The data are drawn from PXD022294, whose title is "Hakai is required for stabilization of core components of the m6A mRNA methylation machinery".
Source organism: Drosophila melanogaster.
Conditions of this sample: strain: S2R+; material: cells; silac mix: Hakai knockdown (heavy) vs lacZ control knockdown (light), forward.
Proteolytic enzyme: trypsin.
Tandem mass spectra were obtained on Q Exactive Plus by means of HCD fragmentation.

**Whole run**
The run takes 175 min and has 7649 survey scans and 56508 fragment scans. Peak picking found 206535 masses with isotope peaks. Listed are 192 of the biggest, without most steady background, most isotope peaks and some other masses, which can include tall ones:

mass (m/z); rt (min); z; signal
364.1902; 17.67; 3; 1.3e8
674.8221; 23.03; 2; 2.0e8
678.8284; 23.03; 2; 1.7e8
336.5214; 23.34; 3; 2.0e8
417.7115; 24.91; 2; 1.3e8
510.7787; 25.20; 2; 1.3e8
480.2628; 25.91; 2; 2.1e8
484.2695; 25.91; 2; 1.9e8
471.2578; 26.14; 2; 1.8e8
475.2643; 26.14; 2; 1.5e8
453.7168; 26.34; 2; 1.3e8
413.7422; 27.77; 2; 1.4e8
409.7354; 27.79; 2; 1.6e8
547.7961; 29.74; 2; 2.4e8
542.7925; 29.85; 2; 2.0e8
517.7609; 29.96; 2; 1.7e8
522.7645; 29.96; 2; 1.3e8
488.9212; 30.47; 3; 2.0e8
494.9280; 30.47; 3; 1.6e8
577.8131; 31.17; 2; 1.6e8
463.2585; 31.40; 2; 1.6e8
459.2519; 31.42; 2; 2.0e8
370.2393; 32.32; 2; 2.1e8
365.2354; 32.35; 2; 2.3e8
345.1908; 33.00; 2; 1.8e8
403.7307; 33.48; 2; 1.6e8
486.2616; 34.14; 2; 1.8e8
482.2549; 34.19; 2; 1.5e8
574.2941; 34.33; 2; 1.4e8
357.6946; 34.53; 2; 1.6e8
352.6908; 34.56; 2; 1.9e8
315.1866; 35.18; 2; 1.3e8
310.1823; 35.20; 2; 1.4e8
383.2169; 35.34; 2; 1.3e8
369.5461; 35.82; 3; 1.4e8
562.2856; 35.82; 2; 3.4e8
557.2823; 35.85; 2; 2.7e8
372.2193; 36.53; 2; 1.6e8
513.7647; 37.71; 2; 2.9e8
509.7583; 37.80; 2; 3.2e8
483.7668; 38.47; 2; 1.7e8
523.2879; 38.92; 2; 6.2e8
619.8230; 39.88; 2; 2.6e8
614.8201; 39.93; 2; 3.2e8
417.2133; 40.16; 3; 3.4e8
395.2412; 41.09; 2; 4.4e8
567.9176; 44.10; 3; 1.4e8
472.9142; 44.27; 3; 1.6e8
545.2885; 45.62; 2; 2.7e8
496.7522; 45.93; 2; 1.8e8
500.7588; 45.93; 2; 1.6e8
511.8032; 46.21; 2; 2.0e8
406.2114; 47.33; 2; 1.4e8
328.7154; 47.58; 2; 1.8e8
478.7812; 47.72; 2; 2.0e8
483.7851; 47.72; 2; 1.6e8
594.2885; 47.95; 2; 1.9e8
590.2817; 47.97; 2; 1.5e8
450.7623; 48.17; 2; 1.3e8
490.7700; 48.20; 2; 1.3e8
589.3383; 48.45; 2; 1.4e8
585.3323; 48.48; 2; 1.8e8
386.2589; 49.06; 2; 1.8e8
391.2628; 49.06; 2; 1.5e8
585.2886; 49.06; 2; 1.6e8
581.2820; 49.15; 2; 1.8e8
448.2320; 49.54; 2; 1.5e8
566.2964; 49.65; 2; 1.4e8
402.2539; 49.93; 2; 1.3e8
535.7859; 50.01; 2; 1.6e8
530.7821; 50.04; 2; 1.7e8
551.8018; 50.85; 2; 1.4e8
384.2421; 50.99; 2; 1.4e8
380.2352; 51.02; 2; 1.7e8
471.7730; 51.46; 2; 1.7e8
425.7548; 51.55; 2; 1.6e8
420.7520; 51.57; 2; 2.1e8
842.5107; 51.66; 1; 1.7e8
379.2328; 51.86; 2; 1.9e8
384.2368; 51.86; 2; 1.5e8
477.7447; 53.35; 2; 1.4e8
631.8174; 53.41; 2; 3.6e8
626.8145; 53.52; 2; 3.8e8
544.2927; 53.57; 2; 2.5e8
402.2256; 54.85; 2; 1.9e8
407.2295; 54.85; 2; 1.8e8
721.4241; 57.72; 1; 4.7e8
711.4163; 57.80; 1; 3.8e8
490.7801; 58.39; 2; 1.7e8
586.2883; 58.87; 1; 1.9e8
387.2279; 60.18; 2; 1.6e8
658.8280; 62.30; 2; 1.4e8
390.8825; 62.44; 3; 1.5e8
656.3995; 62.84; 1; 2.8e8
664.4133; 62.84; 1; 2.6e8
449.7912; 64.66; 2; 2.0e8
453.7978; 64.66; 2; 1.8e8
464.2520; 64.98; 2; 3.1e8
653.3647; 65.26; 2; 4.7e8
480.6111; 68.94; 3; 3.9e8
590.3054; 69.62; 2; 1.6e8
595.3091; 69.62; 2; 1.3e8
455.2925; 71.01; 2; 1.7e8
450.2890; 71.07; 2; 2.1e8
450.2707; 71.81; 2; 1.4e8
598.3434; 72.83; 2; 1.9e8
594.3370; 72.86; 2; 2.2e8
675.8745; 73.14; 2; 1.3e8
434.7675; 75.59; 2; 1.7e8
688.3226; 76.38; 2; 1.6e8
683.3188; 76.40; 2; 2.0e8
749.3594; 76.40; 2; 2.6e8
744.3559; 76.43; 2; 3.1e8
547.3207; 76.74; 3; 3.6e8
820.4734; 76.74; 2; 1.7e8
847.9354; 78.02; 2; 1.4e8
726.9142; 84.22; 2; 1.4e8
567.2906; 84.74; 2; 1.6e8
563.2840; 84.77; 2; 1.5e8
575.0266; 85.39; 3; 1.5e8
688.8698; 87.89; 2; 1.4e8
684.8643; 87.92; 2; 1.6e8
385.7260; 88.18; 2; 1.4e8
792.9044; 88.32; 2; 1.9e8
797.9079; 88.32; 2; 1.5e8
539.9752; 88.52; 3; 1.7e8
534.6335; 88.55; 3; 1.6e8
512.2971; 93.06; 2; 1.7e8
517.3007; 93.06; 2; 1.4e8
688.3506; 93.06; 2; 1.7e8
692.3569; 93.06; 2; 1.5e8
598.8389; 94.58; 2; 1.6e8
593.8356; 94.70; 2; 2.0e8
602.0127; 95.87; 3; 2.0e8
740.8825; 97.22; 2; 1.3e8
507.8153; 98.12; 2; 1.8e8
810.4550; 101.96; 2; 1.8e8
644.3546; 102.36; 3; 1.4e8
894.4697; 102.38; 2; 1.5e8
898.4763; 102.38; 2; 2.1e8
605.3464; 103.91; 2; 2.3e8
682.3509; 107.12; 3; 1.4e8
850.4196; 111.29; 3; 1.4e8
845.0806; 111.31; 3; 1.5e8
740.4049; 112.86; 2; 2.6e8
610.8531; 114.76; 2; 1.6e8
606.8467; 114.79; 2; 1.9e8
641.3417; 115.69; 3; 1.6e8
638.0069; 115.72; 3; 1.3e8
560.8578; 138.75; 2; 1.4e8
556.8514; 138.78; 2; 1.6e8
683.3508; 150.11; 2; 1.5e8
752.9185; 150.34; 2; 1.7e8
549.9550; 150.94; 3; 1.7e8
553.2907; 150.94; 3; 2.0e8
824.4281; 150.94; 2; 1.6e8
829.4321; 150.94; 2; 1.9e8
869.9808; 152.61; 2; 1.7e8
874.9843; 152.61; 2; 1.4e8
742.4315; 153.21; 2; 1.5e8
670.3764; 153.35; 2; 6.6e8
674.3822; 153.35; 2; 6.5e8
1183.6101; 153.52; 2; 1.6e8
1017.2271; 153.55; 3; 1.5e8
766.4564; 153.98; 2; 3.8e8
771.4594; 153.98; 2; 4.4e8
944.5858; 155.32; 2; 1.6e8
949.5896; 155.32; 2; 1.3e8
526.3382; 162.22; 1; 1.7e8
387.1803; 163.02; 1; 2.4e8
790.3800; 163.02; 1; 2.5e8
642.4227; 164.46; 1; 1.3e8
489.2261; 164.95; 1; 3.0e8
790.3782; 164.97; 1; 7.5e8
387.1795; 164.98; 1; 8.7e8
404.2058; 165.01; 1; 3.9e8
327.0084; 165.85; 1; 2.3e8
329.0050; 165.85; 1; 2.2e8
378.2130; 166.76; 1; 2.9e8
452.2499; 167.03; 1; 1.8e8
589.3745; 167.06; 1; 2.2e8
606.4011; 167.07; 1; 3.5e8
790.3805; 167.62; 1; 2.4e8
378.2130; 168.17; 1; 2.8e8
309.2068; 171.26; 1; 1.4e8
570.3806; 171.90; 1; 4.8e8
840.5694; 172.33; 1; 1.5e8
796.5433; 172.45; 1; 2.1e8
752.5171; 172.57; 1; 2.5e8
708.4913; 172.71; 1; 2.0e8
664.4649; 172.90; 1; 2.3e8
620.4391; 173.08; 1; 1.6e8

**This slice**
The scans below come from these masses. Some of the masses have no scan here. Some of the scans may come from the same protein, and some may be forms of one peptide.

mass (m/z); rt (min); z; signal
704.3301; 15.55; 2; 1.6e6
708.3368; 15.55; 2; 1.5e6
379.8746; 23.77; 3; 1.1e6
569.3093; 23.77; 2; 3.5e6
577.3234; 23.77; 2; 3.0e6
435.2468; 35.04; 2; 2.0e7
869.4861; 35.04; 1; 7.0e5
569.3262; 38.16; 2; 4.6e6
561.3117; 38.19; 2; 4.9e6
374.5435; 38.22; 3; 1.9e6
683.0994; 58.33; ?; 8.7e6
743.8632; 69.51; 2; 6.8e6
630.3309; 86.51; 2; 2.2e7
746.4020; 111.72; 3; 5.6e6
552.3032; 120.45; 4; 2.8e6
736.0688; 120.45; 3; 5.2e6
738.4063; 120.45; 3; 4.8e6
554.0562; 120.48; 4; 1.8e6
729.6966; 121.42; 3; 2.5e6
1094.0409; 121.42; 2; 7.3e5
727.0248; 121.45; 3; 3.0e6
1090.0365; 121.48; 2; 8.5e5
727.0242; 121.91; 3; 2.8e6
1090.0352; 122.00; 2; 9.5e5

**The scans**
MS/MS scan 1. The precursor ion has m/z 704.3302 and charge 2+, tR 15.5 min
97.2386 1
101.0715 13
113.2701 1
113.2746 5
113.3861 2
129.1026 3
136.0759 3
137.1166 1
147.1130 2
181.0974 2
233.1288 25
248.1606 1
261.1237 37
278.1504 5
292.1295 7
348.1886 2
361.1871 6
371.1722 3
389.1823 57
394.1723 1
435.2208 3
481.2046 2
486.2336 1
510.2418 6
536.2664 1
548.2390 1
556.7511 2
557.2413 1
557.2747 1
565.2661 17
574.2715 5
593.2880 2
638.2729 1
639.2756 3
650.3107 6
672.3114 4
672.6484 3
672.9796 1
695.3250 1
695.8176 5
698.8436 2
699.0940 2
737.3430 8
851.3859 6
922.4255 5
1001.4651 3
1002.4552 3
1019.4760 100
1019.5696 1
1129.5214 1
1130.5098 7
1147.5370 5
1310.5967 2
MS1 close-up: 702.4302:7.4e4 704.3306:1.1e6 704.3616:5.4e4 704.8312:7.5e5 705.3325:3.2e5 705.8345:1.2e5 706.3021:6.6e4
Annotation: y12 1019.4760, b3 389.1823, b2 261.1237, a2 233.1288, y13-H2O++ 565.2661, immonium Q 101.0715, y9 737.3430, int YQ 292.1295, y13-NH3 1130.5098, y8 650.3107, y12++ 510.2418, y10 851.3859, a3 361.1871, y13 1147.5370, y13++ 574.2715, precursor-NH3++ 695.8176, y11 922.4255, b3-H2O 371.1722, y12-NH3 1002.4552, immonium Y 136.0759, y12-H2O 1001.4651, y1-H2O 129.1026, y5 435.2208, y7 593.2880, y14 1310.5967, y1 147.1130, y4 348.1886, precursor-H2O++ 695.3250, y6 536.2664, b5 557.2747, y13-H2O 1129.5214, b4 486.2336
Top candidate: PYQPANSGGTSGGSK
Confidence: 99%
Protein: PTB domain-containing adapter protein ced-6 (ced-6, Q7JUY7)

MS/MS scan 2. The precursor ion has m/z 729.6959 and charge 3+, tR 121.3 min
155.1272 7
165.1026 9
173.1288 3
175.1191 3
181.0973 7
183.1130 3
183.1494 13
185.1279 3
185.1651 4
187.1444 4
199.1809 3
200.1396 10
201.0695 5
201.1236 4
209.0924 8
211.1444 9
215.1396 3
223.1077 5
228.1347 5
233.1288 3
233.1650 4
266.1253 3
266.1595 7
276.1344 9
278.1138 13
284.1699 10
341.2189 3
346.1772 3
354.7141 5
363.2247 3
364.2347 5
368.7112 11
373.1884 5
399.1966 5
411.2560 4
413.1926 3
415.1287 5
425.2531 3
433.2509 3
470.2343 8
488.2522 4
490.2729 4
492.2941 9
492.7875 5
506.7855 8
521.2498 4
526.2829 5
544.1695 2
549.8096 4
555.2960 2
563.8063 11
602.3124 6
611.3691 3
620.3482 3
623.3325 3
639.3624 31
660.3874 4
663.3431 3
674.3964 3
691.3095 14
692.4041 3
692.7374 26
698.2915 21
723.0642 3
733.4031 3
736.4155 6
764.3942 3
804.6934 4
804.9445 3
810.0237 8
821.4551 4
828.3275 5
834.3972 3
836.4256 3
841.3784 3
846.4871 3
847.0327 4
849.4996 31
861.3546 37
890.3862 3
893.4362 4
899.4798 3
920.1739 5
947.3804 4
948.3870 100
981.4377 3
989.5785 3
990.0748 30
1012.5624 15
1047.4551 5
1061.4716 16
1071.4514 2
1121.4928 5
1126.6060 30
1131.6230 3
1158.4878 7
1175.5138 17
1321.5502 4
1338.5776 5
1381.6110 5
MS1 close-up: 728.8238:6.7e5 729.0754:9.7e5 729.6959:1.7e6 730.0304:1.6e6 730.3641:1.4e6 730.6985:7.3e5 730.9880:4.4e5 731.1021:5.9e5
Annotation: y7 948.3870, y6 861.3546, b7 849.4996, b5 639.3624, b9 1126.6060, y5 698.2915, y9 1175.5138, y8 1061.4716, b8 1012.5624, int YN 278.1138, int PL-CO 183.1494, b6++ 368.7112, b9++ 563.8063, int NI-CO 200.1396, y2 284.1699, int PL 211.1444, int QF 276.1344, b4 492.2941, b8++ 506.7855, y4 470.2343, y9-NH3 1158.4878, y2-H2O 266.1595, y1 155.1272, b6 736.4155, y3 399.1966, int C[+125.0477]AD 415.1287, b3 364.2347, y10 1338.5776, int NI 228.1347, int QFP 373.1884, int IS 201.1236, int PLYN 488.2522, y10-NH3 1321.5502, a5 611.3691, a2 199.1809, b7++ 425.2531, int IS-H2O 183.1130, int HQ 266.1253, int HQF 413.1926, int IS-CO 173.1288, b10++ 620.3482, b9-NH3++ 555.2960, int C[+125.0477]ADE 544.1695
Top candidate: ILHQFPLYNISYC[+125.0477]ADEK[+8.0142]
Confidence: 99%
Protein: PTB domain-containing adapter protein ced-6 (ced-6, Q7JUY7)

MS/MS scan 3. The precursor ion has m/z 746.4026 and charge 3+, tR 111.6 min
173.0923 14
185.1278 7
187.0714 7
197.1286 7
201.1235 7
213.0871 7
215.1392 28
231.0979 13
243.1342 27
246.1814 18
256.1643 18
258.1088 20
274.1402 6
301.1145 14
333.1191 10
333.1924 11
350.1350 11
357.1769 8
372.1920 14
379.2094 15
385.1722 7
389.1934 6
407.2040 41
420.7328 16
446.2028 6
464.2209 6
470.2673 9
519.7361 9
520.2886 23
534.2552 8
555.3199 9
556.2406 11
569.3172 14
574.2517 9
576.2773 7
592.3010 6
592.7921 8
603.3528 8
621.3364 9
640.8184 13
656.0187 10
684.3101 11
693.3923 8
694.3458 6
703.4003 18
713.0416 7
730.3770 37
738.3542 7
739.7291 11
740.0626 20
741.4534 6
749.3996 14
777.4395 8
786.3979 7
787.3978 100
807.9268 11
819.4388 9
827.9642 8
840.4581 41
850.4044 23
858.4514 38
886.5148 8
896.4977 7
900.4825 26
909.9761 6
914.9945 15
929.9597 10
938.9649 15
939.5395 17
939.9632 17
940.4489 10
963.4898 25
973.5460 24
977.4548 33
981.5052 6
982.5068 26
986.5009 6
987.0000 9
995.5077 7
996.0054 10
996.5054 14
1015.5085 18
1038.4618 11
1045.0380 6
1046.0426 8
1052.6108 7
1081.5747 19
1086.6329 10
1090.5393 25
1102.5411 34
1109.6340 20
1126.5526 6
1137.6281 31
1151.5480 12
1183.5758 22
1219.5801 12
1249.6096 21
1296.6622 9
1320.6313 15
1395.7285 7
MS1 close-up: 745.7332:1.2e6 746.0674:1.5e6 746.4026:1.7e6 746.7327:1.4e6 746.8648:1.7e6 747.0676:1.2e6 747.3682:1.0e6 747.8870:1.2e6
Annotation: y9 973.5460, y2 246.1814, b16++ 939.9632, b17++ 996.5054, b9 1151.5480, b5 684.3101, b8 1038.4618, y10 1086.6329, b2 333.1191, b8++ 519.7361, b18++ 1046.0426, y14++ 777.4395, y15++ 827.9642, y8 886.5148, b9++ 576.2773, y16++ 896.4977, b3 446.2028
Top candidate: NW[+31.9898]LHTPEQLISGHAVYLVK
Confidence: 40%
Protein: PTB domain-containing adapter protein ced-6 (ced-6, Q7JUY7), if the peptide is right

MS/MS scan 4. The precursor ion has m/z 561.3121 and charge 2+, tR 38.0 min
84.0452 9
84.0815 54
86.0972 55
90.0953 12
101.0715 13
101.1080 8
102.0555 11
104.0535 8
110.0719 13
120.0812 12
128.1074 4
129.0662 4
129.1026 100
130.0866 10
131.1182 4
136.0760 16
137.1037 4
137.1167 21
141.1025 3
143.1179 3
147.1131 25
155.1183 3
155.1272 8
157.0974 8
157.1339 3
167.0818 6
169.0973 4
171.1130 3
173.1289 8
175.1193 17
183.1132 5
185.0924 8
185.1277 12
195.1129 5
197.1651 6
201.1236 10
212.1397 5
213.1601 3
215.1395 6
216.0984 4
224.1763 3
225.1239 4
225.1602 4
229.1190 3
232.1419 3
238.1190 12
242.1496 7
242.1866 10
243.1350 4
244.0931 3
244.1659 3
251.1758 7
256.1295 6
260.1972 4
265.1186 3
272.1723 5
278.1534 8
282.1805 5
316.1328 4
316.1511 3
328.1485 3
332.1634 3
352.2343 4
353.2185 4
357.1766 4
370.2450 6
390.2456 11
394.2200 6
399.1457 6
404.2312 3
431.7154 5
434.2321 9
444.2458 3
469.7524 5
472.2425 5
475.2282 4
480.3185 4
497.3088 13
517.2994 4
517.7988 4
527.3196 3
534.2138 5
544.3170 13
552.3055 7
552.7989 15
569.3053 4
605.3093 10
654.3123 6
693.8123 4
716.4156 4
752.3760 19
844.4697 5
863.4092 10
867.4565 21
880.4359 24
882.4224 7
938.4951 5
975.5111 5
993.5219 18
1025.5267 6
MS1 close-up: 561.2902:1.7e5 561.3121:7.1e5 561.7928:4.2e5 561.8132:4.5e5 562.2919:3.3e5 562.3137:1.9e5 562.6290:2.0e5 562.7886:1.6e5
Annotation: y1-H2O 129.1026, immonium L/I 86.0972, immonium K-NH3 84.0815, y1 147.1131, y7 880.4359, y6 752.3760, y8 993.5219, precursor-NH3++ 552.7989, immonium Q 101.0715, immonium F 120.0812, y7-NH3 863.4092, b2 242.1866, y1-NH3 130.0866, y5 605.3093, immonium Q-NH3 84.0452, immonium M 104.0535, a1 101.1080, y2 278.1534, precursor-H2O++ 552.3055, b3 370.2450, b8 975.5111, b7 844.4697, b2-NH3 225.1602, b3-H2O 352.2343, b6 716.4156, b3-NH3 353.2185, int QFAQ 475.2282, b2-H2O 224.1763
Top candidate: KLQFAQQMK
Confidence: 99%
Protein: PTB domain-containing adapter protein ced-6 (ced-6, Q7JUY7)

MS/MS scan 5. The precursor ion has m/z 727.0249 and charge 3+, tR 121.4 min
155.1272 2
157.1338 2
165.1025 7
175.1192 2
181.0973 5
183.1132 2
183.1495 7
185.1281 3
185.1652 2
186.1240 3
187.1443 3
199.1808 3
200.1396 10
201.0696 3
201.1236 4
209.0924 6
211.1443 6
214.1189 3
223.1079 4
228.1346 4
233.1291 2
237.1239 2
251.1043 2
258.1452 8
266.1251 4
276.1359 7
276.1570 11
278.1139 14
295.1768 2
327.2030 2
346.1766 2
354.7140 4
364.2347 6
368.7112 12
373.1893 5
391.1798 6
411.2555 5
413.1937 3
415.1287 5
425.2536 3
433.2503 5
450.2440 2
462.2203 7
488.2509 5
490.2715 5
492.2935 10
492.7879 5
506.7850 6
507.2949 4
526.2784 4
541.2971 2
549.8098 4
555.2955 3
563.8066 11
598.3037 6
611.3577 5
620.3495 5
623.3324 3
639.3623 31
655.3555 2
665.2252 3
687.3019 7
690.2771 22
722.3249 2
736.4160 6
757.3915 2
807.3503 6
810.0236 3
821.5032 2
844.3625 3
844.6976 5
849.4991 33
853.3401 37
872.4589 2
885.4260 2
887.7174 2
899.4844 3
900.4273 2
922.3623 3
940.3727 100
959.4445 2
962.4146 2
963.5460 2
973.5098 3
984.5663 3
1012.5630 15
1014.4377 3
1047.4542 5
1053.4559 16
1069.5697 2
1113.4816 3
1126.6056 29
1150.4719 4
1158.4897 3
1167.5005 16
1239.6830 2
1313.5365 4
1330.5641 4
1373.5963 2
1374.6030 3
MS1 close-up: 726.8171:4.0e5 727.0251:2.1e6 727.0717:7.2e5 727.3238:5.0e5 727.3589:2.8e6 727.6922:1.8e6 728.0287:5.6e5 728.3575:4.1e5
Compared with scan 2, the neutral mass is about 8.01 Da lighter. Shared peaks include that scan's b6++, b7, b7++, b8, b8++, b9, b9++ and b10++. Moved by the same mass: scan 2's y2 to 276.1570, y3 to 391.1798, y4 to 462.2203, y5 to 690.2771, y6 to 853.3401.
Annotation: y7 940.3727, y6 853.3401, b7 849.4991, b5 639.3623, b9 1126.6056, y5 690.2771, y9 1167.5005, y8 1053.4559, b8 1012.5630, int YN 278.1139, b6++ 368.7112, b9++ 563.8066, y2 276.1570, int NI-CO 200.1396, b4 492.2935, y2-H2O 258.1452, int PL-CO 183.1495, y4 462.2203, int QF 276.1359, b8++ 506.7850, b3 364.2347, int PL 211.1443, b6 736.4160, y3 391.1798, int PLYN 488.2509, b10++ 620.3495, int QFP 373.1893, int C[+125.0477]AD 415.1287, y10 1330.5641, int LHQF 526.2784, y9-NH3 1150.4719, y10-NH3 1313.5365, int HQ 266.1251, int SY-CO 223.1079, int NI 228.1346, int IS 201.1236, a2 199.1808, int HQF 413.1937, b7++ 425.2536, a8 984.5663, b9-NH3++ 555.2955, y7-H2O 922.3623, b11-NH3++ 655.3555, int IS-H2O 183.1132, a7 821.5032, int SY 251.1043, b10 1239.6830, y11++ 722.3249
Top candidate: ILHQFPLYNISYC[+125.0477]ADEK
Confidence: 99%
Protein: PTB domain-containing adapter protein ced-6 (ced-6, Q7JUY7)

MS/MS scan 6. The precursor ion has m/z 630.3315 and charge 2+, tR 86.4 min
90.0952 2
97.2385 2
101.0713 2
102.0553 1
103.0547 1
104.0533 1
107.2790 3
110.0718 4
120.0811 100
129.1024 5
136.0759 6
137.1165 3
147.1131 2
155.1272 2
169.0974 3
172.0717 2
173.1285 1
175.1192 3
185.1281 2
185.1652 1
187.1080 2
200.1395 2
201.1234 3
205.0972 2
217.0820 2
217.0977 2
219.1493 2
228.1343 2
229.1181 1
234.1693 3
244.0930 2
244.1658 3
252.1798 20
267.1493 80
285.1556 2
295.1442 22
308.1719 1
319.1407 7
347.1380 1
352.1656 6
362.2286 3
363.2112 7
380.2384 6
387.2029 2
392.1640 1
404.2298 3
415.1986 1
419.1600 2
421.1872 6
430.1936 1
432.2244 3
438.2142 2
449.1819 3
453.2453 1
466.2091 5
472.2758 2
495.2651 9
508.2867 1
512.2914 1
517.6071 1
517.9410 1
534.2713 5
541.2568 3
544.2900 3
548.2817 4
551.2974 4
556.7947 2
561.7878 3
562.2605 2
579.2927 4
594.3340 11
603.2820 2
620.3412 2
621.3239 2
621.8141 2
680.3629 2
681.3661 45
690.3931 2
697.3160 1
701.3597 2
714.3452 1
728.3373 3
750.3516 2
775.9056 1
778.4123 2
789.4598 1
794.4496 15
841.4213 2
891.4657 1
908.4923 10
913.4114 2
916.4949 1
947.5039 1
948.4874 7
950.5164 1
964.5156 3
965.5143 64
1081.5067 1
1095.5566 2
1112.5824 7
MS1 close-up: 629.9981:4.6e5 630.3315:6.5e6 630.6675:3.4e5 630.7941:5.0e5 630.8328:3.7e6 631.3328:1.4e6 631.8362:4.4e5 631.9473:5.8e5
Annotation: immonium F 120.0811, a2 267.1493, y9 965.5143, y6 681.3661, b2 295.1442, y2 252.1798, y7 794.4496, y5 594.3340, y8 908.4923, y4 495.2651, y9-NH3 948.4874, y10 1112.5824, int FGN 319.1407, y3-NH3 363.2112, b3 352.1656, y3 380.2384, b4 466.2091, b5 579.2927, y10-NH3++ 548.2817, a5 551.2974, y3-H2O 362.2286, int LS 201.1234, int FGNL 432.2244, y2-H2O 234.1693, y1-H2O 137.1165, b4-NH3 449.1819, int SV-H2O 169.0974, y1 155.1272, y10++ 556.7947, int GN 172.0717, int GNL 285.1556, immonium Q 101.0713, b5-NH3 562.2605, a4 438.2142, precursor-NH3++ 621.8141, precursor-H2O++ 621.3239, int FG 205.0972, int SV 187.1080, int DQ 244.0930, int NL-CO 200.1395, y10-NH3 1095.5566, int NL 228.1343, y9-H2O 947.5039, int LS-CO 173.1285, int SVDQ 430.1936, y8-NH3 891.4657
Top candidate: FFGNLSVDQPK[+8.0142]
Confidence: 99%
Protein: PTB domain-containing adapter protein ced-6 (ced-6, Q7JUY7)

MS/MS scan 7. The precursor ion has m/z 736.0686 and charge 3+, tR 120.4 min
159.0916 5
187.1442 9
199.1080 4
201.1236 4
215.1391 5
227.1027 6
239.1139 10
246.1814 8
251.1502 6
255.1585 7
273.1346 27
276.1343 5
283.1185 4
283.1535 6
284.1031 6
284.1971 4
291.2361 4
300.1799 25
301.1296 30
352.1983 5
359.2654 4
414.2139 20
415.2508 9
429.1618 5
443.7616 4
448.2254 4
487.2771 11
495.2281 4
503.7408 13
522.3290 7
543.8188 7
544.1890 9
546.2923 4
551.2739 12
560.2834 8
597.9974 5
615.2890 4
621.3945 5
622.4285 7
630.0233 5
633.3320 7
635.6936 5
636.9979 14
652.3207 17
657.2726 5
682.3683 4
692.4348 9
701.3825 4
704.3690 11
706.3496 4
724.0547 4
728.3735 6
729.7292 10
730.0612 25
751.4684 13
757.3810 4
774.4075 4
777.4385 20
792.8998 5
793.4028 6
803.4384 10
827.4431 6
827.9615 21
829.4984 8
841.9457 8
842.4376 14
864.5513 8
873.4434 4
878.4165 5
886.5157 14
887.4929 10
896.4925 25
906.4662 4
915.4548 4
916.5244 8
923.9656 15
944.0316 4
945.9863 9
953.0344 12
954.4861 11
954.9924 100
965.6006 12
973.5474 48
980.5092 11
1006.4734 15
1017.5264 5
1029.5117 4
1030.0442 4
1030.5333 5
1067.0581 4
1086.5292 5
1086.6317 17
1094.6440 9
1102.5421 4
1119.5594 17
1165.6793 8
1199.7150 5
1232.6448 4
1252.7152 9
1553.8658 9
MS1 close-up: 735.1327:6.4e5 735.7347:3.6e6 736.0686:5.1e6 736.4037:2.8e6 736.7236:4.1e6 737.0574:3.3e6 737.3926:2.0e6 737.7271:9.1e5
Annotation: y9 973.5474, b2 301.1296, a2 273.1346, precursor-NH3+++ 730.0612, y16++ 896.4925, y15++ 827.9615, y14++ 777.4385, b3 414.2139, b9 1119.5594, b5 652.3207, y10 1086.6317, b8 1006.4734, b16++ 923.9656, b15++ 842.4376, y8 886.5157, b8++ 503.7408, y17++ 953.0344, b4 551.2739, b17++ 980.5092, y9++ 487.2771, y16-H2O++ 887.4929, int HT 239.1139, precursor-H2O+++ 729.7292, y6 692.4348, y14 1553.8658, y7++ 415.2508, b9++ 560.2834, y2 246.1814, y7 829.4984, y4 522.3290, y10++ 543.8188, int PE 227.1027, b14++ M+1 793.4028, int LH 251.1502, b2-NH3 284.1031, b14++ 792.8998, int LHT 352.1983, immonium W 159.0916, b7 878.4165, y11 1199.7150, y5 621.3945, y16+++ 597.9974, y17+++ 635.6936, y17-H2O++ 944.0316, b8-NH3++ 495.2281, y8++ 443.7616, b16-NH3++ 915.4548, y3 359.2654, b13++ 757.3810, int TP 199.1080, b18++ 1030.0442, b2-H2O 283.1185, b10 1232.6448, int IS 201.1236, b9-NH3 1102.5421
Top candidate: NWLHTPEQLISGHAVYLVK via the M+1 peak
Confidence: 99%
Protein: PTB domain-containing adapter protein ced-6 (ced-6, Q7JUY7)

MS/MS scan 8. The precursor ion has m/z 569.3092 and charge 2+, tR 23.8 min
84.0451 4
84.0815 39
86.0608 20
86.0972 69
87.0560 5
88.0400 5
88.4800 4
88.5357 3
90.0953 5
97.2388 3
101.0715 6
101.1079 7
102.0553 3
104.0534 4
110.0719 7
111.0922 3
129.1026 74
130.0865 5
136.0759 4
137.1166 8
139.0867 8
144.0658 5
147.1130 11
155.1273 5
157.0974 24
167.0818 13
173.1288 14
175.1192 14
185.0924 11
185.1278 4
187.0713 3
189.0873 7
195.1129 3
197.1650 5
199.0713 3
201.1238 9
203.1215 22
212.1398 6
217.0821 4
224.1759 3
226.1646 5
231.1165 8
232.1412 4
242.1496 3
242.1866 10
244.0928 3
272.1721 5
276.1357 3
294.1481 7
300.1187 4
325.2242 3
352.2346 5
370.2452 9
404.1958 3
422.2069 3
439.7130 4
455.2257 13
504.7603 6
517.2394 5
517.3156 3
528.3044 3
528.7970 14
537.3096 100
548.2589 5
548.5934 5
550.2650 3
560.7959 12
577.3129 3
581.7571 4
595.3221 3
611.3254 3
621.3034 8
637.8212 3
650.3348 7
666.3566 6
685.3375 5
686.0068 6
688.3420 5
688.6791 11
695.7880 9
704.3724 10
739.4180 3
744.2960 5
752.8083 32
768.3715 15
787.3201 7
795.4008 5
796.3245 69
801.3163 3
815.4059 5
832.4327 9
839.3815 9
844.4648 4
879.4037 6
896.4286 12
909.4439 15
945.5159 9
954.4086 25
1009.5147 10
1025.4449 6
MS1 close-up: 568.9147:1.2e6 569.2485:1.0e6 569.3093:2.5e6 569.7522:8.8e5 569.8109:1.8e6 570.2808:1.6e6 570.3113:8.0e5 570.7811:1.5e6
Against scan 4, the neutral mass is about 15.99 Da heavier. Recurring here: that scan's b2, b3, b7 and y1. Moved by the same mass: that scan's y2 to 294.1481, y5 to 621.3034, y6 to 768.3715, y7 to 896.4286, y8 to 1009.5147.
Annotation: precursor-CH4SO++ 537.3096, y1-H2O 129.1026, immonium L/I 86.0972, immonium K-NH3 84.0815, y6 768.3715, precursor-NH3++ 560.7959, y7 896.4286, y1 147.1130, y6-CH4SO 704.3724, b2 242.1866, y8 1009.5147, y8-CH4SO 945.5159, b3 370.2452, y7-CH4SO 832.4327, y5 621.3034, a1 101.1079, y2 294.1481, y7-NH3 879.4037, immonium Q 101.0715, b3-H2O 352.2346, y1-NH3 130.0865, immonium Q-NH3 84.0451, immonium M 104.0534, b7 844.4648, y3 422.2069, b2-H2O 224.1759, y2-H2O 276.1357, y4 550.2650, y3-H2O 404.1958, b4 517.3156
Top candidate: KLQFAQQM[+15.9949]K
Confidence: 99%
Protein: PTB domain-containing adapter protein ced-6 (ced-6, Q7JUY7)
Likely interfering peptide: MVNEAEKYR, charge 2, m/z 570.28; its peaks: y1 175.1192, b2 231.1165, y4 595.3221, y5 666.3566, y6 795.4008, y7 909.4439

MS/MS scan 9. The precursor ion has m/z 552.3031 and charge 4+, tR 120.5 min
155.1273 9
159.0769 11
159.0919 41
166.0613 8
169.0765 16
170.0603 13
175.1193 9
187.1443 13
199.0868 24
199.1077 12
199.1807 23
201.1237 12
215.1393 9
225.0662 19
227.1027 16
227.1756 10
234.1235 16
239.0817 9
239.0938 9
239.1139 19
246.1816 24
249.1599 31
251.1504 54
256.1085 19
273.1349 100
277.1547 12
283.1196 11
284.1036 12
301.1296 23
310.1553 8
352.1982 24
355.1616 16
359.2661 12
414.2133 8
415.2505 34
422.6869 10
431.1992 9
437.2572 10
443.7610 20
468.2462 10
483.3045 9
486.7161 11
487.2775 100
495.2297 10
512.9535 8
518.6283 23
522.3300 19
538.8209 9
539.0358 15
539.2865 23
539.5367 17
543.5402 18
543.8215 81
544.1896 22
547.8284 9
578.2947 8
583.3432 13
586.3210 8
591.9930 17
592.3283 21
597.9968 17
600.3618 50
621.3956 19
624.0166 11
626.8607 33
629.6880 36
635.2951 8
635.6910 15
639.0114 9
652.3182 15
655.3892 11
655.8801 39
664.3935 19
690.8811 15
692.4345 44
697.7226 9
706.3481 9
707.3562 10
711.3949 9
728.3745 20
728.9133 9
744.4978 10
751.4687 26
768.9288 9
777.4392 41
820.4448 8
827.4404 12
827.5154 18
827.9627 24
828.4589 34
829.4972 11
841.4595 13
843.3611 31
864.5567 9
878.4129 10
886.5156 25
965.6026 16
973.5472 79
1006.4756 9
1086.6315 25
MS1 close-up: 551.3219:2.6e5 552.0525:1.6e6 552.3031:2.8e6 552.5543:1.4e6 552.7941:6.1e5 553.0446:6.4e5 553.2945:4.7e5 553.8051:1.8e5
Annotation: y9++ 487.2775, a2 273.1349, y10++ 543.8215, y9 973.5472, int LH 251.1504, y11++ 600.3618, y6 692.4345, immonium W 159.0919, y14++ 777.4392, y12-NH3++ 655.8801, y15++ M+1 828.4589, y7++ 415.2505, int YL-CO 249.1599, y8 886.5156, y10 1086.6315, y15++ 827.9627, y2 246.1816, int LHT 352.1982, y14+++ 518.6283, int LI-CO 199.1807, b2 301.1296, y8++ 443.7610, y5 621.3956, int HT 239.1139, y12++ 664.3935, y4 522.3300, y16+++ 597.9968, int PEQ 355.1616, int PE 227.1027, b5 652.3182, y17+++ 635.6910, int YL 277.1547, int IS 201.1237, b2-NH3 284.1036, int TP 199.1077, y3 359.2661, y7 829.4972, y12-H2O++ 655.3892, b2-H2O 283.1196, int PEQL 468.2462, b7 878.4129, int LI 227.1756, b8-NH3++ 495.2297, b8 1006.4756, y14-NH3++ 768.9288, b7-NH3++ 431.1992, y18+++ 697.7226, y13++ 728.9133, b5-NH3 635.2951, b3 414.2133
Top candidate: NWLHTPEQLISGHAVYLVK via the M+1 peak
Confidence: 99%
Protein: PTB domain-containing adapter protein ced-6 (ced-6, Q7JUY7)

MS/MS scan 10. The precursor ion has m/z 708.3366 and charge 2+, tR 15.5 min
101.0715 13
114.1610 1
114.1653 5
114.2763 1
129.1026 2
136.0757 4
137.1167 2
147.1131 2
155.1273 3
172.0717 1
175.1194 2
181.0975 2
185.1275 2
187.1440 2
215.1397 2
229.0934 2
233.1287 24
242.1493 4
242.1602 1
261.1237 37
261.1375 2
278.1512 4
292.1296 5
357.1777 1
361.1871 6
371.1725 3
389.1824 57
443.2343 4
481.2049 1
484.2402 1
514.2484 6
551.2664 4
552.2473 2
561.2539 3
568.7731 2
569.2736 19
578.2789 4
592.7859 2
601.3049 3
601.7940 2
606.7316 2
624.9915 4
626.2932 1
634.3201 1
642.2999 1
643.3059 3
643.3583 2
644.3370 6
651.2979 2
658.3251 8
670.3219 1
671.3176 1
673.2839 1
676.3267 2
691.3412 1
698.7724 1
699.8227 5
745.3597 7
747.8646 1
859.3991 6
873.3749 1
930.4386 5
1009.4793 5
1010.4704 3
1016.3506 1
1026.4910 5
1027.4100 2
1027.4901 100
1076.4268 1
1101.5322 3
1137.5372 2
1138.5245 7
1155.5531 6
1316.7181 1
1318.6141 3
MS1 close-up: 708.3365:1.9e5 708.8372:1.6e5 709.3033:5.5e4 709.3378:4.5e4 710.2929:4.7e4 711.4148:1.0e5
Compared with scan 1, this peptide measures about 8.01 Da heavier. Recurring here: scan 1's b2 and b3. Shifted by that mass: that scan's y1 to 155.1273, y5 to 443.2343, y7 to 601.3049, y8 to 658.3251, y9 to 745.3597.
Annotation: y12 1027.4901, b3 389.1824, b2 261.1237, a2 233.1287, y13-H2O++ 569.2736, immonium Q 101.0715, y8 658.3251, y13-NH3 1138.5245, y9 745.3597, y12++ 514.2484, y13 1155.5531, a3 361.1871, y10 859.3991, precursor-NH3++ 699.8227, y11 930.4386, int YQ 292.1296, y12-H2O 1009.4793, immonium Y 136.0757, y5 443.2343, y13++ 578.2789, y1 155.1273, y14 1318.6141, y12-NH3 1010.4704, y7 601.3049, b3-H2O 371.1725, y1-H2O 137.1167, y13-H2O 1137.5372, y14-NH3++ 651.2979, b6 671.3176, y2 242.1602
Top candidate: PYQPANSGGTSGGSK[+8.0142]
Confidence: 99%
Protein: PTB domain-containing adapter protein ced-6 (ced-6, Q7JUY7)

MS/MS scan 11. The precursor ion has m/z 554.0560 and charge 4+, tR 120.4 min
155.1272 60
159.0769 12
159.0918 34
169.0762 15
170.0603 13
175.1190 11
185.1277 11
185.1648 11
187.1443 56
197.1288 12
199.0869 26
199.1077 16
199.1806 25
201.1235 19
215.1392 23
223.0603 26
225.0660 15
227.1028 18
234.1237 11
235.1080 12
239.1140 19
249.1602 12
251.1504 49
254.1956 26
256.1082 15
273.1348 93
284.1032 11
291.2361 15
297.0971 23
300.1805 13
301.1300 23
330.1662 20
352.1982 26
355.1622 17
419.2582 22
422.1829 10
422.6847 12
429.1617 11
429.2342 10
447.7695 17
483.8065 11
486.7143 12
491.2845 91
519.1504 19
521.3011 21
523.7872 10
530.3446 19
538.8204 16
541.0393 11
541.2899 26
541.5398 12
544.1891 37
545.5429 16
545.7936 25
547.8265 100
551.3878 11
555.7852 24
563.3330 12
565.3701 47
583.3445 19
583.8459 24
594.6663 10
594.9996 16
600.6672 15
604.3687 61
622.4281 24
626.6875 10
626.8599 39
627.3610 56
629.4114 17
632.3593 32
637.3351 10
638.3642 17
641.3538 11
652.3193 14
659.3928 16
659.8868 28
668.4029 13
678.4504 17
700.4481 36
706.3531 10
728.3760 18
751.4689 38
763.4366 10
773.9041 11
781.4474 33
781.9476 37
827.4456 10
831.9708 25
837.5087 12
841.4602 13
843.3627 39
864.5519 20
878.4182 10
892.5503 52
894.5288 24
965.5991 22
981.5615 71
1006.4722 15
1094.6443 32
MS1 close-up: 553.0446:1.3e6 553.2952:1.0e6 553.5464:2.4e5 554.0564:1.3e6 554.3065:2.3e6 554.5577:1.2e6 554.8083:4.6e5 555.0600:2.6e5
Annotation: y10++ 547.8265, a2 273.1348, y9++ 491.2845, y9 981.5615, y11++ 604.3687, y1 155.1272, int LH 251.1504, y14++ M+1 781.9476, y6 700.4481, immonium W 159.0918, y14++ 781.4474, y10 1094.6443, y12-NH3++ 659.8868, int LHT 352.1982, y2 254.1956, y15++ 831.9708, y8 894.5288, b2 301.1300, y7++ 419.2582, y14+++ 521.3011, int IS 201.1235, y4 530.3446, int HT 239.1140, int PE 227.1028, y17+++ 638.3642, y5 629.4114, y8++ 447.7695, int PEQ 355.1622, y12-H2O++ 659.3928, y10-H2O++ 538.8204, int TP 199.1077, y16+++ 600.6672, b8 1006.4722, b5 652.3193, y12++ 668.4029, y7 837.5087, b2-NH3 284.1032, b7 878.4182
Top candidate: NWLHTPEQLISGHAVYLVK[+8.0142]
Confidence: 99%
Protein: PTB domain-containing adapter protein ced-6 (ced-6, Q7JUY7)

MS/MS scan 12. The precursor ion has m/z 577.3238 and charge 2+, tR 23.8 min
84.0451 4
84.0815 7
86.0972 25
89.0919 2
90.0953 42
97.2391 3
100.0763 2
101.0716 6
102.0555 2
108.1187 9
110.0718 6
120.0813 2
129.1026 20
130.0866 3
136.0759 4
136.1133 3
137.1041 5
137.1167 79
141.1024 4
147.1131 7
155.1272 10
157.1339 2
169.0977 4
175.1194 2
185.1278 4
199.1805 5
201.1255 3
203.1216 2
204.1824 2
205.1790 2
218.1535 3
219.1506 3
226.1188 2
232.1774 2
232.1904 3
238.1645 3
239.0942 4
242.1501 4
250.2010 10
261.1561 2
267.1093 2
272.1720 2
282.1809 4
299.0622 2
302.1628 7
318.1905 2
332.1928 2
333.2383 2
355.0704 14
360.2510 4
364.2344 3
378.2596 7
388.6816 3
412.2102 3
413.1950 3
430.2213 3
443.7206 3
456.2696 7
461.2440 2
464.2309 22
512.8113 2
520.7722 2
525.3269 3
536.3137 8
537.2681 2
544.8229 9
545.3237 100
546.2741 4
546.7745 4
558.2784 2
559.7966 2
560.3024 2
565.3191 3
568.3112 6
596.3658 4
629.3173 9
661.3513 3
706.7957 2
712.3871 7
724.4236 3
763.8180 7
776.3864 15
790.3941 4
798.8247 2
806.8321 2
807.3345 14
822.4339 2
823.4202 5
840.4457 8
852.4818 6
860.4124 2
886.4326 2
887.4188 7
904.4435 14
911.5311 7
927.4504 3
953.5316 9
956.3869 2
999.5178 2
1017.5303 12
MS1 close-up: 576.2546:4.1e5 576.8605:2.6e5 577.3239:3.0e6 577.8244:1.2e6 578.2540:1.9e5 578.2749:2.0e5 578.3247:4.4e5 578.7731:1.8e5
Annotation: precursor-CH4SO++ 545.3237, y1-H2O 137.1167, immonium L/I 86.0972, y6 776.3864, y7 904.4435, y8 1017.5303, y1 155.1272, b2 250.2010, y8-CH4SO 953.5316, y5 629.3173, y7-CH4SO 840.4457, y7-NH3 887.4188, y6-CH4SO 712.3871, b3 378.2596, y2 302.1628, immonium Q 101.0716, b7 852.4818, b5 596.3658, b3-H2O 360.2510, immonium Q-NH3 84.0451, b2-H2O 232.1904, b6 724.4236, y5-CH4SO 565.3191, y3-NH3 413.1950, y3-H2O 412.2102, y2-CH4SO 238.1645, y3 430.2213, b4 525.3269, y4 558.2784, b8 999.5178, immonium F 120.0813
Top candidate: K[+8.0142]LQFAQQM[+15.9949]K[+8.0142]
Confidence: 99%
Protein: PTB domain-containing adapter protein ced-6 (ced-6, Q7JUY7)

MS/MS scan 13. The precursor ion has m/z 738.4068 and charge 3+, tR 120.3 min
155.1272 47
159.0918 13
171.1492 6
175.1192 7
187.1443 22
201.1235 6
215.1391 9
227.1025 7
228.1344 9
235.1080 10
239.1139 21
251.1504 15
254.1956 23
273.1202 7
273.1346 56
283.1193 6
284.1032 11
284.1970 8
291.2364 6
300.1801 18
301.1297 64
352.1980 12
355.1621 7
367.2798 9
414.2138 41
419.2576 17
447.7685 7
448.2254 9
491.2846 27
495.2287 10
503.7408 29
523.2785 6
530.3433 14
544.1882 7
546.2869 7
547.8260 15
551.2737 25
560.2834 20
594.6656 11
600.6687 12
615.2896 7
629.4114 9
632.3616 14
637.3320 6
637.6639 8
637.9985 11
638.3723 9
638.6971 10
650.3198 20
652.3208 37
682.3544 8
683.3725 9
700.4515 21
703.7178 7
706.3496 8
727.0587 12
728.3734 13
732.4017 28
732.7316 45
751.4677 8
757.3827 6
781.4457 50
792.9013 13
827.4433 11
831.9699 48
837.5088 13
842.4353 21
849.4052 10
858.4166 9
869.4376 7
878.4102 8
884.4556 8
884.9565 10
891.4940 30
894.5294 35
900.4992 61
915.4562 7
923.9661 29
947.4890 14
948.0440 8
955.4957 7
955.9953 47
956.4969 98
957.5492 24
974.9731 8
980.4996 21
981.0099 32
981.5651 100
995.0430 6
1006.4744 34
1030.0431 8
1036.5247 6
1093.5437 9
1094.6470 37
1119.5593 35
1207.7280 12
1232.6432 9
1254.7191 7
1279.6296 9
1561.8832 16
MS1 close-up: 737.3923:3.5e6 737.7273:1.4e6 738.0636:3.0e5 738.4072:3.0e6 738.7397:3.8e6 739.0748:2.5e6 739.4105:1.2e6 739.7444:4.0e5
Same neutral mass as scan 11, at another charge and at about the same time. Shared peaks include that scan's y8++, y9, y9++, y10, y10++, y14++, y15++ and y16+++.
Annotation: y9 981.5651, b2 301.1297, y16++ 900.4992, a2 273.1346, y14++ 781.4457, y15++ 831.9699, y1 155.1272, precursor-NH3+++ 732.7316, b3 414.2138, y10 1094.6470, b5 652.3208, y8 894.5294, b9 1119.5593, b8 1006.4744, b17++ M+1 981.0099, y16-H2O++ 891.4940, b8++ 503.7408, b16++ 923.9661, precursor-H2O+++ 732.4017, y9++ 491.2846, b4 551.2737, y2 254.1956, b17++ 980.4996, y6 700.4515, int HT 239.1139, b15++ 842.4353, b9++ 560.2834, y7++ 419.2576, y14 1561.8832, y10++ 547.8260, int LH 251.1504, y4 530.3433, y7 837.5088, b14++ 792.9013, immonium W 159.0918, y16+++ 600.6687, y11 1207.7280, int LHT 352.1980, b2-NH3 284.1032, b8-NH3++ 495.2287, b10 1232.6432, y3 367.2798, y5 629.4114, y17-H2O++ 948.0440, b18++ 1030.0431, b7 878.4102, y8++ 447.7685, b16-NH3++ 915.4562, int PE 227.1025, int PEQ 355.1621, a4 523.2785, b2-H2O 283.1193, b13++ 757.3827, int IS 201.1235
Top candidate: NWLHTPEQLISGHAVYLVK[+8.0142]
Confidence: 99%
Protein: PTB domain-containing adapter protein ced-6 (ced-6, Q7JUY7)

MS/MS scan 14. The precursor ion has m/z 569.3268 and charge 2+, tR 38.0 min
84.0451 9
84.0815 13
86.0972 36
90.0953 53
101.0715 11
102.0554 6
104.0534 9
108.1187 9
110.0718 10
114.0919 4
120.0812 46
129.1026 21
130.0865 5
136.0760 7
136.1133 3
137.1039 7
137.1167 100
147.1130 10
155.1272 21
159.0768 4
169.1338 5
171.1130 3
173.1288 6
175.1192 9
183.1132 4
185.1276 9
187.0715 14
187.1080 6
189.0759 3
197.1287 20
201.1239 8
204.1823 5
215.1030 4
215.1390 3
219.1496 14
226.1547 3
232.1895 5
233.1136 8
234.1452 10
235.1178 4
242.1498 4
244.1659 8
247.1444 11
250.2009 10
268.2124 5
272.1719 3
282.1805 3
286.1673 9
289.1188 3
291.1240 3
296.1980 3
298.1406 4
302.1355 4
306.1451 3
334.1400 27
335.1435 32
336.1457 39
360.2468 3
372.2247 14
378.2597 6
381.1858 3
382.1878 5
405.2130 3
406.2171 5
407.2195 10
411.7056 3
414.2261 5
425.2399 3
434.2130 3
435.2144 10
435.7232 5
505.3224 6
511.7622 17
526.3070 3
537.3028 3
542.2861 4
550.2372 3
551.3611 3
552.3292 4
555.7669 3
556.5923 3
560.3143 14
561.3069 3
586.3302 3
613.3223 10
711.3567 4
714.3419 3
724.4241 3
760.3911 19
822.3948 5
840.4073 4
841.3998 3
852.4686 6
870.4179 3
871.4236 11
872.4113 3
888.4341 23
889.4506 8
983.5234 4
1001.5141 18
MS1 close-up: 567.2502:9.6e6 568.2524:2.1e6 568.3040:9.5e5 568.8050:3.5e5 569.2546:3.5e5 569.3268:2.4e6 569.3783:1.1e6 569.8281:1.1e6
Compared with scan 12, this peptide measures about 15.99 Da lighter. The peaks in common include that scan's b2, b3, b6 and y1. Shifted by that mass: that scan's b8 to 983.5234, y2 to 286.1673, y3 to 414.2261, y4 to 542.2861, y5 to 613.3223.
Annotation: y1-H2O 137.1167, immonium F 120.0812, immonium L/I 86.0972, y1 155.1272, y6 760.3911, precursor-H2O++ 560.3143, y7-NH3 871.4236, immonium Q 101.0715, b2 250.2009, y5 613.3223, immonium M 104.0534, immonium Q-NH3 84.0451, y2 286.1673, b3 378.2597, y3 414.2261, b2-H2O 232.1895, y4 542.2861, b8 983.5234, b6 724.4241, b3-H2O 360.2468
Top candidate: K[+8.0142]LQFAQQMK[+8.0142]
Confidence: 98%
Protein: PTB domain-containing adapter protein ced-6 (ced-6, Q7JUY7)

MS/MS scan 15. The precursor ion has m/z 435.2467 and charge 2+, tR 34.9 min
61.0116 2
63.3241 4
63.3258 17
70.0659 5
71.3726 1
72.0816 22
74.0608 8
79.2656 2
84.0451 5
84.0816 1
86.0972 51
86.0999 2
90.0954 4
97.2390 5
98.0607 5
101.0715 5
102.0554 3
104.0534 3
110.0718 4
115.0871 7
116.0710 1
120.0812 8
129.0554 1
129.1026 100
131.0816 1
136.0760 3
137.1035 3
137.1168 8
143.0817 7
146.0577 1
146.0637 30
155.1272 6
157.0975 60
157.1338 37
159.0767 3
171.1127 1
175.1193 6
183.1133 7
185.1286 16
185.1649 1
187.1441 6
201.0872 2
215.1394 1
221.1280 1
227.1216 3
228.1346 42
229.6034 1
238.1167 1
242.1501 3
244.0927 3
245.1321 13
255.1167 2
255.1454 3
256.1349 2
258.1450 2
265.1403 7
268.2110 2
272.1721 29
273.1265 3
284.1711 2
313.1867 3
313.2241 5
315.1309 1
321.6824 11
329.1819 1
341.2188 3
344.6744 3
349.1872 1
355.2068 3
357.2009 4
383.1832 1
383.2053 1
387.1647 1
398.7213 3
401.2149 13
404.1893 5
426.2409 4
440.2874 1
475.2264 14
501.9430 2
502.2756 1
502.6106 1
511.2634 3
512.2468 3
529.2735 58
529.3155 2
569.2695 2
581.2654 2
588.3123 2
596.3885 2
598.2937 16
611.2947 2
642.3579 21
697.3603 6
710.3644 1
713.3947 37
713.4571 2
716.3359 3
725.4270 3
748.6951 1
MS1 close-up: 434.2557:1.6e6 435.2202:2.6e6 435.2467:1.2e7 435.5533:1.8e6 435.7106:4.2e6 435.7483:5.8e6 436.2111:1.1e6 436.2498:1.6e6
Annotation: a2 129.1026, b2 157.0975, y4 529.2735, immonium L/I 86.0972, b3 228.1346, y6 713.3947, int AI-CO 157.1338, y2 272.1721, immonium V 72.0816, y5 642.3579, int AI 185.1286, y3 401.2149, y5++ 321.6824, y4++ 265.1403, y1 175.1193, a4 313.2241, immonium Q 101.0715, immonium P 70.0659, immonium E-H2O 84.0451, y6++ 357.2009, precursor-H2O++ 426.2409, b4 341.2188, y4-NH3 512.2468, y2-NH3 255.1454, y4-H2O 511.2634, immonium E 102.0554, int AIQ 313.1867, int IQ 242.1501, y4-H2O++ 256.1349, int VA 171.1127, y3-H2O 383.2053
Top candidate: GVAIQEPR
Confidence: 99%
Protein: PTB domain-containing adapter protein ced-6 (ced-6, Q7JUY7)
Likely interfering peptide: TTHTAGFLANDR, charge 3, m/z 435.22; its peaks: y3 404.1893, y4 475.2264, b6 569.2695, y5 588.3123, b7 716.3359

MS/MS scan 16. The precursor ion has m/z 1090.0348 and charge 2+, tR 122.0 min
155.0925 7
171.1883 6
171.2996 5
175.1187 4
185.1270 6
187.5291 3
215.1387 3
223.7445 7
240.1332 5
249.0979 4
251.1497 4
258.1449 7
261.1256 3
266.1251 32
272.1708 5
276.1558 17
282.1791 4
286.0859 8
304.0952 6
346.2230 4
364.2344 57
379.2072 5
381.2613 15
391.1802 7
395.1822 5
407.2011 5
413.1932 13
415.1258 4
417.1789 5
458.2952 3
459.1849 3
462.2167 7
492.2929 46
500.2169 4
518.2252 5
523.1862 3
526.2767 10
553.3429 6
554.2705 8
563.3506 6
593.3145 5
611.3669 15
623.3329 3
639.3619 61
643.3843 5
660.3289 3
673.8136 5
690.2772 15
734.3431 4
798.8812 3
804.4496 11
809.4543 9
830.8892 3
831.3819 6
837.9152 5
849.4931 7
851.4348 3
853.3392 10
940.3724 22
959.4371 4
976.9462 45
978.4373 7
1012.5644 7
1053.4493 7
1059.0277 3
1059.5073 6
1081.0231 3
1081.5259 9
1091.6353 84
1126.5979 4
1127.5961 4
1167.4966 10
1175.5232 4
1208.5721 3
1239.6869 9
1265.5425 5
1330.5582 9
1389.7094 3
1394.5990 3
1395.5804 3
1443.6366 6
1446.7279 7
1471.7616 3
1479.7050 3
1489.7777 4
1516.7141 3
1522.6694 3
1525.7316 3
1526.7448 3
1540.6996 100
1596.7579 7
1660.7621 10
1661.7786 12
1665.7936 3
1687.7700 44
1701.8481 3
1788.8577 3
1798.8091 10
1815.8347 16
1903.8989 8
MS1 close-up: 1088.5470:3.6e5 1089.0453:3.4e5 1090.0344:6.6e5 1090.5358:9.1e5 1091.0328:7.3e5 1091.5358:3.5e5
The same neutral mass as scan 5, at another charge. Recurring here: that scan's y3, y4, y5, y6, y7, y8, y9 and y10.
Annotation: y12 1540.6996, b5 639.3619, b3 364.2344, b4 492.2929, y15++ 976.9462, y13 1687.7700, int HQ 266.1251, y7 940.3724, y2 276.1558, y14 1815.8347, a5 611.3669, y5 690.2772, int HQF 413.1932, y6 853.3392, int LHQF 526.2767, y14-NH3 1798.8091, y9 1167.4966, precursor-NH3++ 1081.5259, b10 1239.6869, y10 1330.5582, b15 1903.8989, y2-H2O 258.1449, b8 1012.5644, y3 391.1802, y4 462.2167, y8 1053.4493, b7 849.4931, y11 1443.6366, int LHQ 379.2072, y8-H2O++ 518.2252, b3-H2O 346.2230, b9 M+1 1127.5961, int LH 251.1497, b9 1126.5979, b12 1489.7777, int C[+125.0477]AD 415.1258, precursor-H2O++ 1081.0231, y12-H2O 1522.6694, b14 1788.8577, b12-H2O 1471.7616
Top candidate: ILHQFPLYNISYC[+125.0477]ADEK
Confidence: 99%
Protein: PTB domain-containing adapter protein ced-6 (ced-6, Q7JUY7)

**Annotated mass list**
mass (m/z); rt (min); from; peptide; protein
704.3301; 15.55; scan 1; PYQPANSGGTSGGSK; ced-6
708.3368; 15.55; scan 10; PYQPANSGGTSGGSK[+8.0142]; ced-6
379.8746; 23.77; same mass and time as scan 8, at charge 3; KLQFAQQM[+15.9949]K; ced-6
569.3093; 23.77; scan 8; KLQFAQQM[+15.9949]K; ced-6
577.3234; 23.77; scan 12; K[+8.0142]LQFAQQM[+15.9949]K[+8.0142]; ced-6
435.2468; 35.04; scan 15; GVAIQEPR; ced-6
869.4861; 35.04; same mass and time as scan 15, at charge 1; GVAIQEPR; ced-6
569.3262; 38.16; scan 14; K[+8.0142]LQFAQQMK[+8.0142]; ced-6
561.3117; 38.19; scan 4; KLQFAQQMK; ced-6
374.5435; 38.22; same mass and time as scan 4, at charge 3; KLQFAQQMK; ced-6
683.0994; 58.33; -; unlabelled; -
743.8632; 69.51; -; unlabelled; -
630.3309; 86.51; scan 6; FFGNLSVDQPK[+8.0142]; ced-6
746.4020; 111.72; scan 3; NW[+31.9898]LHTPEQLISGHAVYLVK (only a guess); ced-6, if the peptide is right
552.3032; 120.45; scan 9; NWLHTPEQLISGHAVYLVK via the M+1 peak; ced-6
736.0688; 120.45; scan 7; NWLHTPEQLISGHAVYLVK via the M+1 peak; ced-6
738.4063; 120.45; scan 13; NWLHTPEQLISGHAVYLVK[+8.0142]; ced-6
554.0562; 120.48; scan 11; NWLHTPEQLISGHAVYLVK[+8.0142]; ced-6
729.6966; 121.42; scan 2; ILHQFPLYNISYC[+125.0477]ADEK[+8.0142]; ced-6
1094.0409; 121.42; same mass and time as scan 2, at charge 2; ILHQFPLYNISYC[+125.0477]ADEK[+8.0142]; ced-6
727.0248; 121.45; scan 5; ILHQFPLYNISYC[+125.0477]ADEK; ced-6
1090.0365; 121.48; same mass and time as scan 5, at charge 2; ILHQFPLYNISYC[+125.0477]ADEK; ced-6
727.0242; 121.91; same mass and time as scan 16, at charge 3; ILHQFPLYNISYC[+125.0477]ADEK; ced-6
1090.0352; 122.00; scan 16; ILHQFPLYNISYC[+125.0477]ADEK; ced-6

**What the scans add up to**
- Scans 1, 2, 4, 5, 6, 7, 8, 9, 10, 11, 12, 13, 14, 15 and 16: 6 peptides of PTB domain-containing adapter protein ced-6 (ced-6, Q7JUY7). These scans cover residues 2-16, 74-103, 114-122, 143-150 and 154-170 of its 517 residues. Scan 3 may belong here too.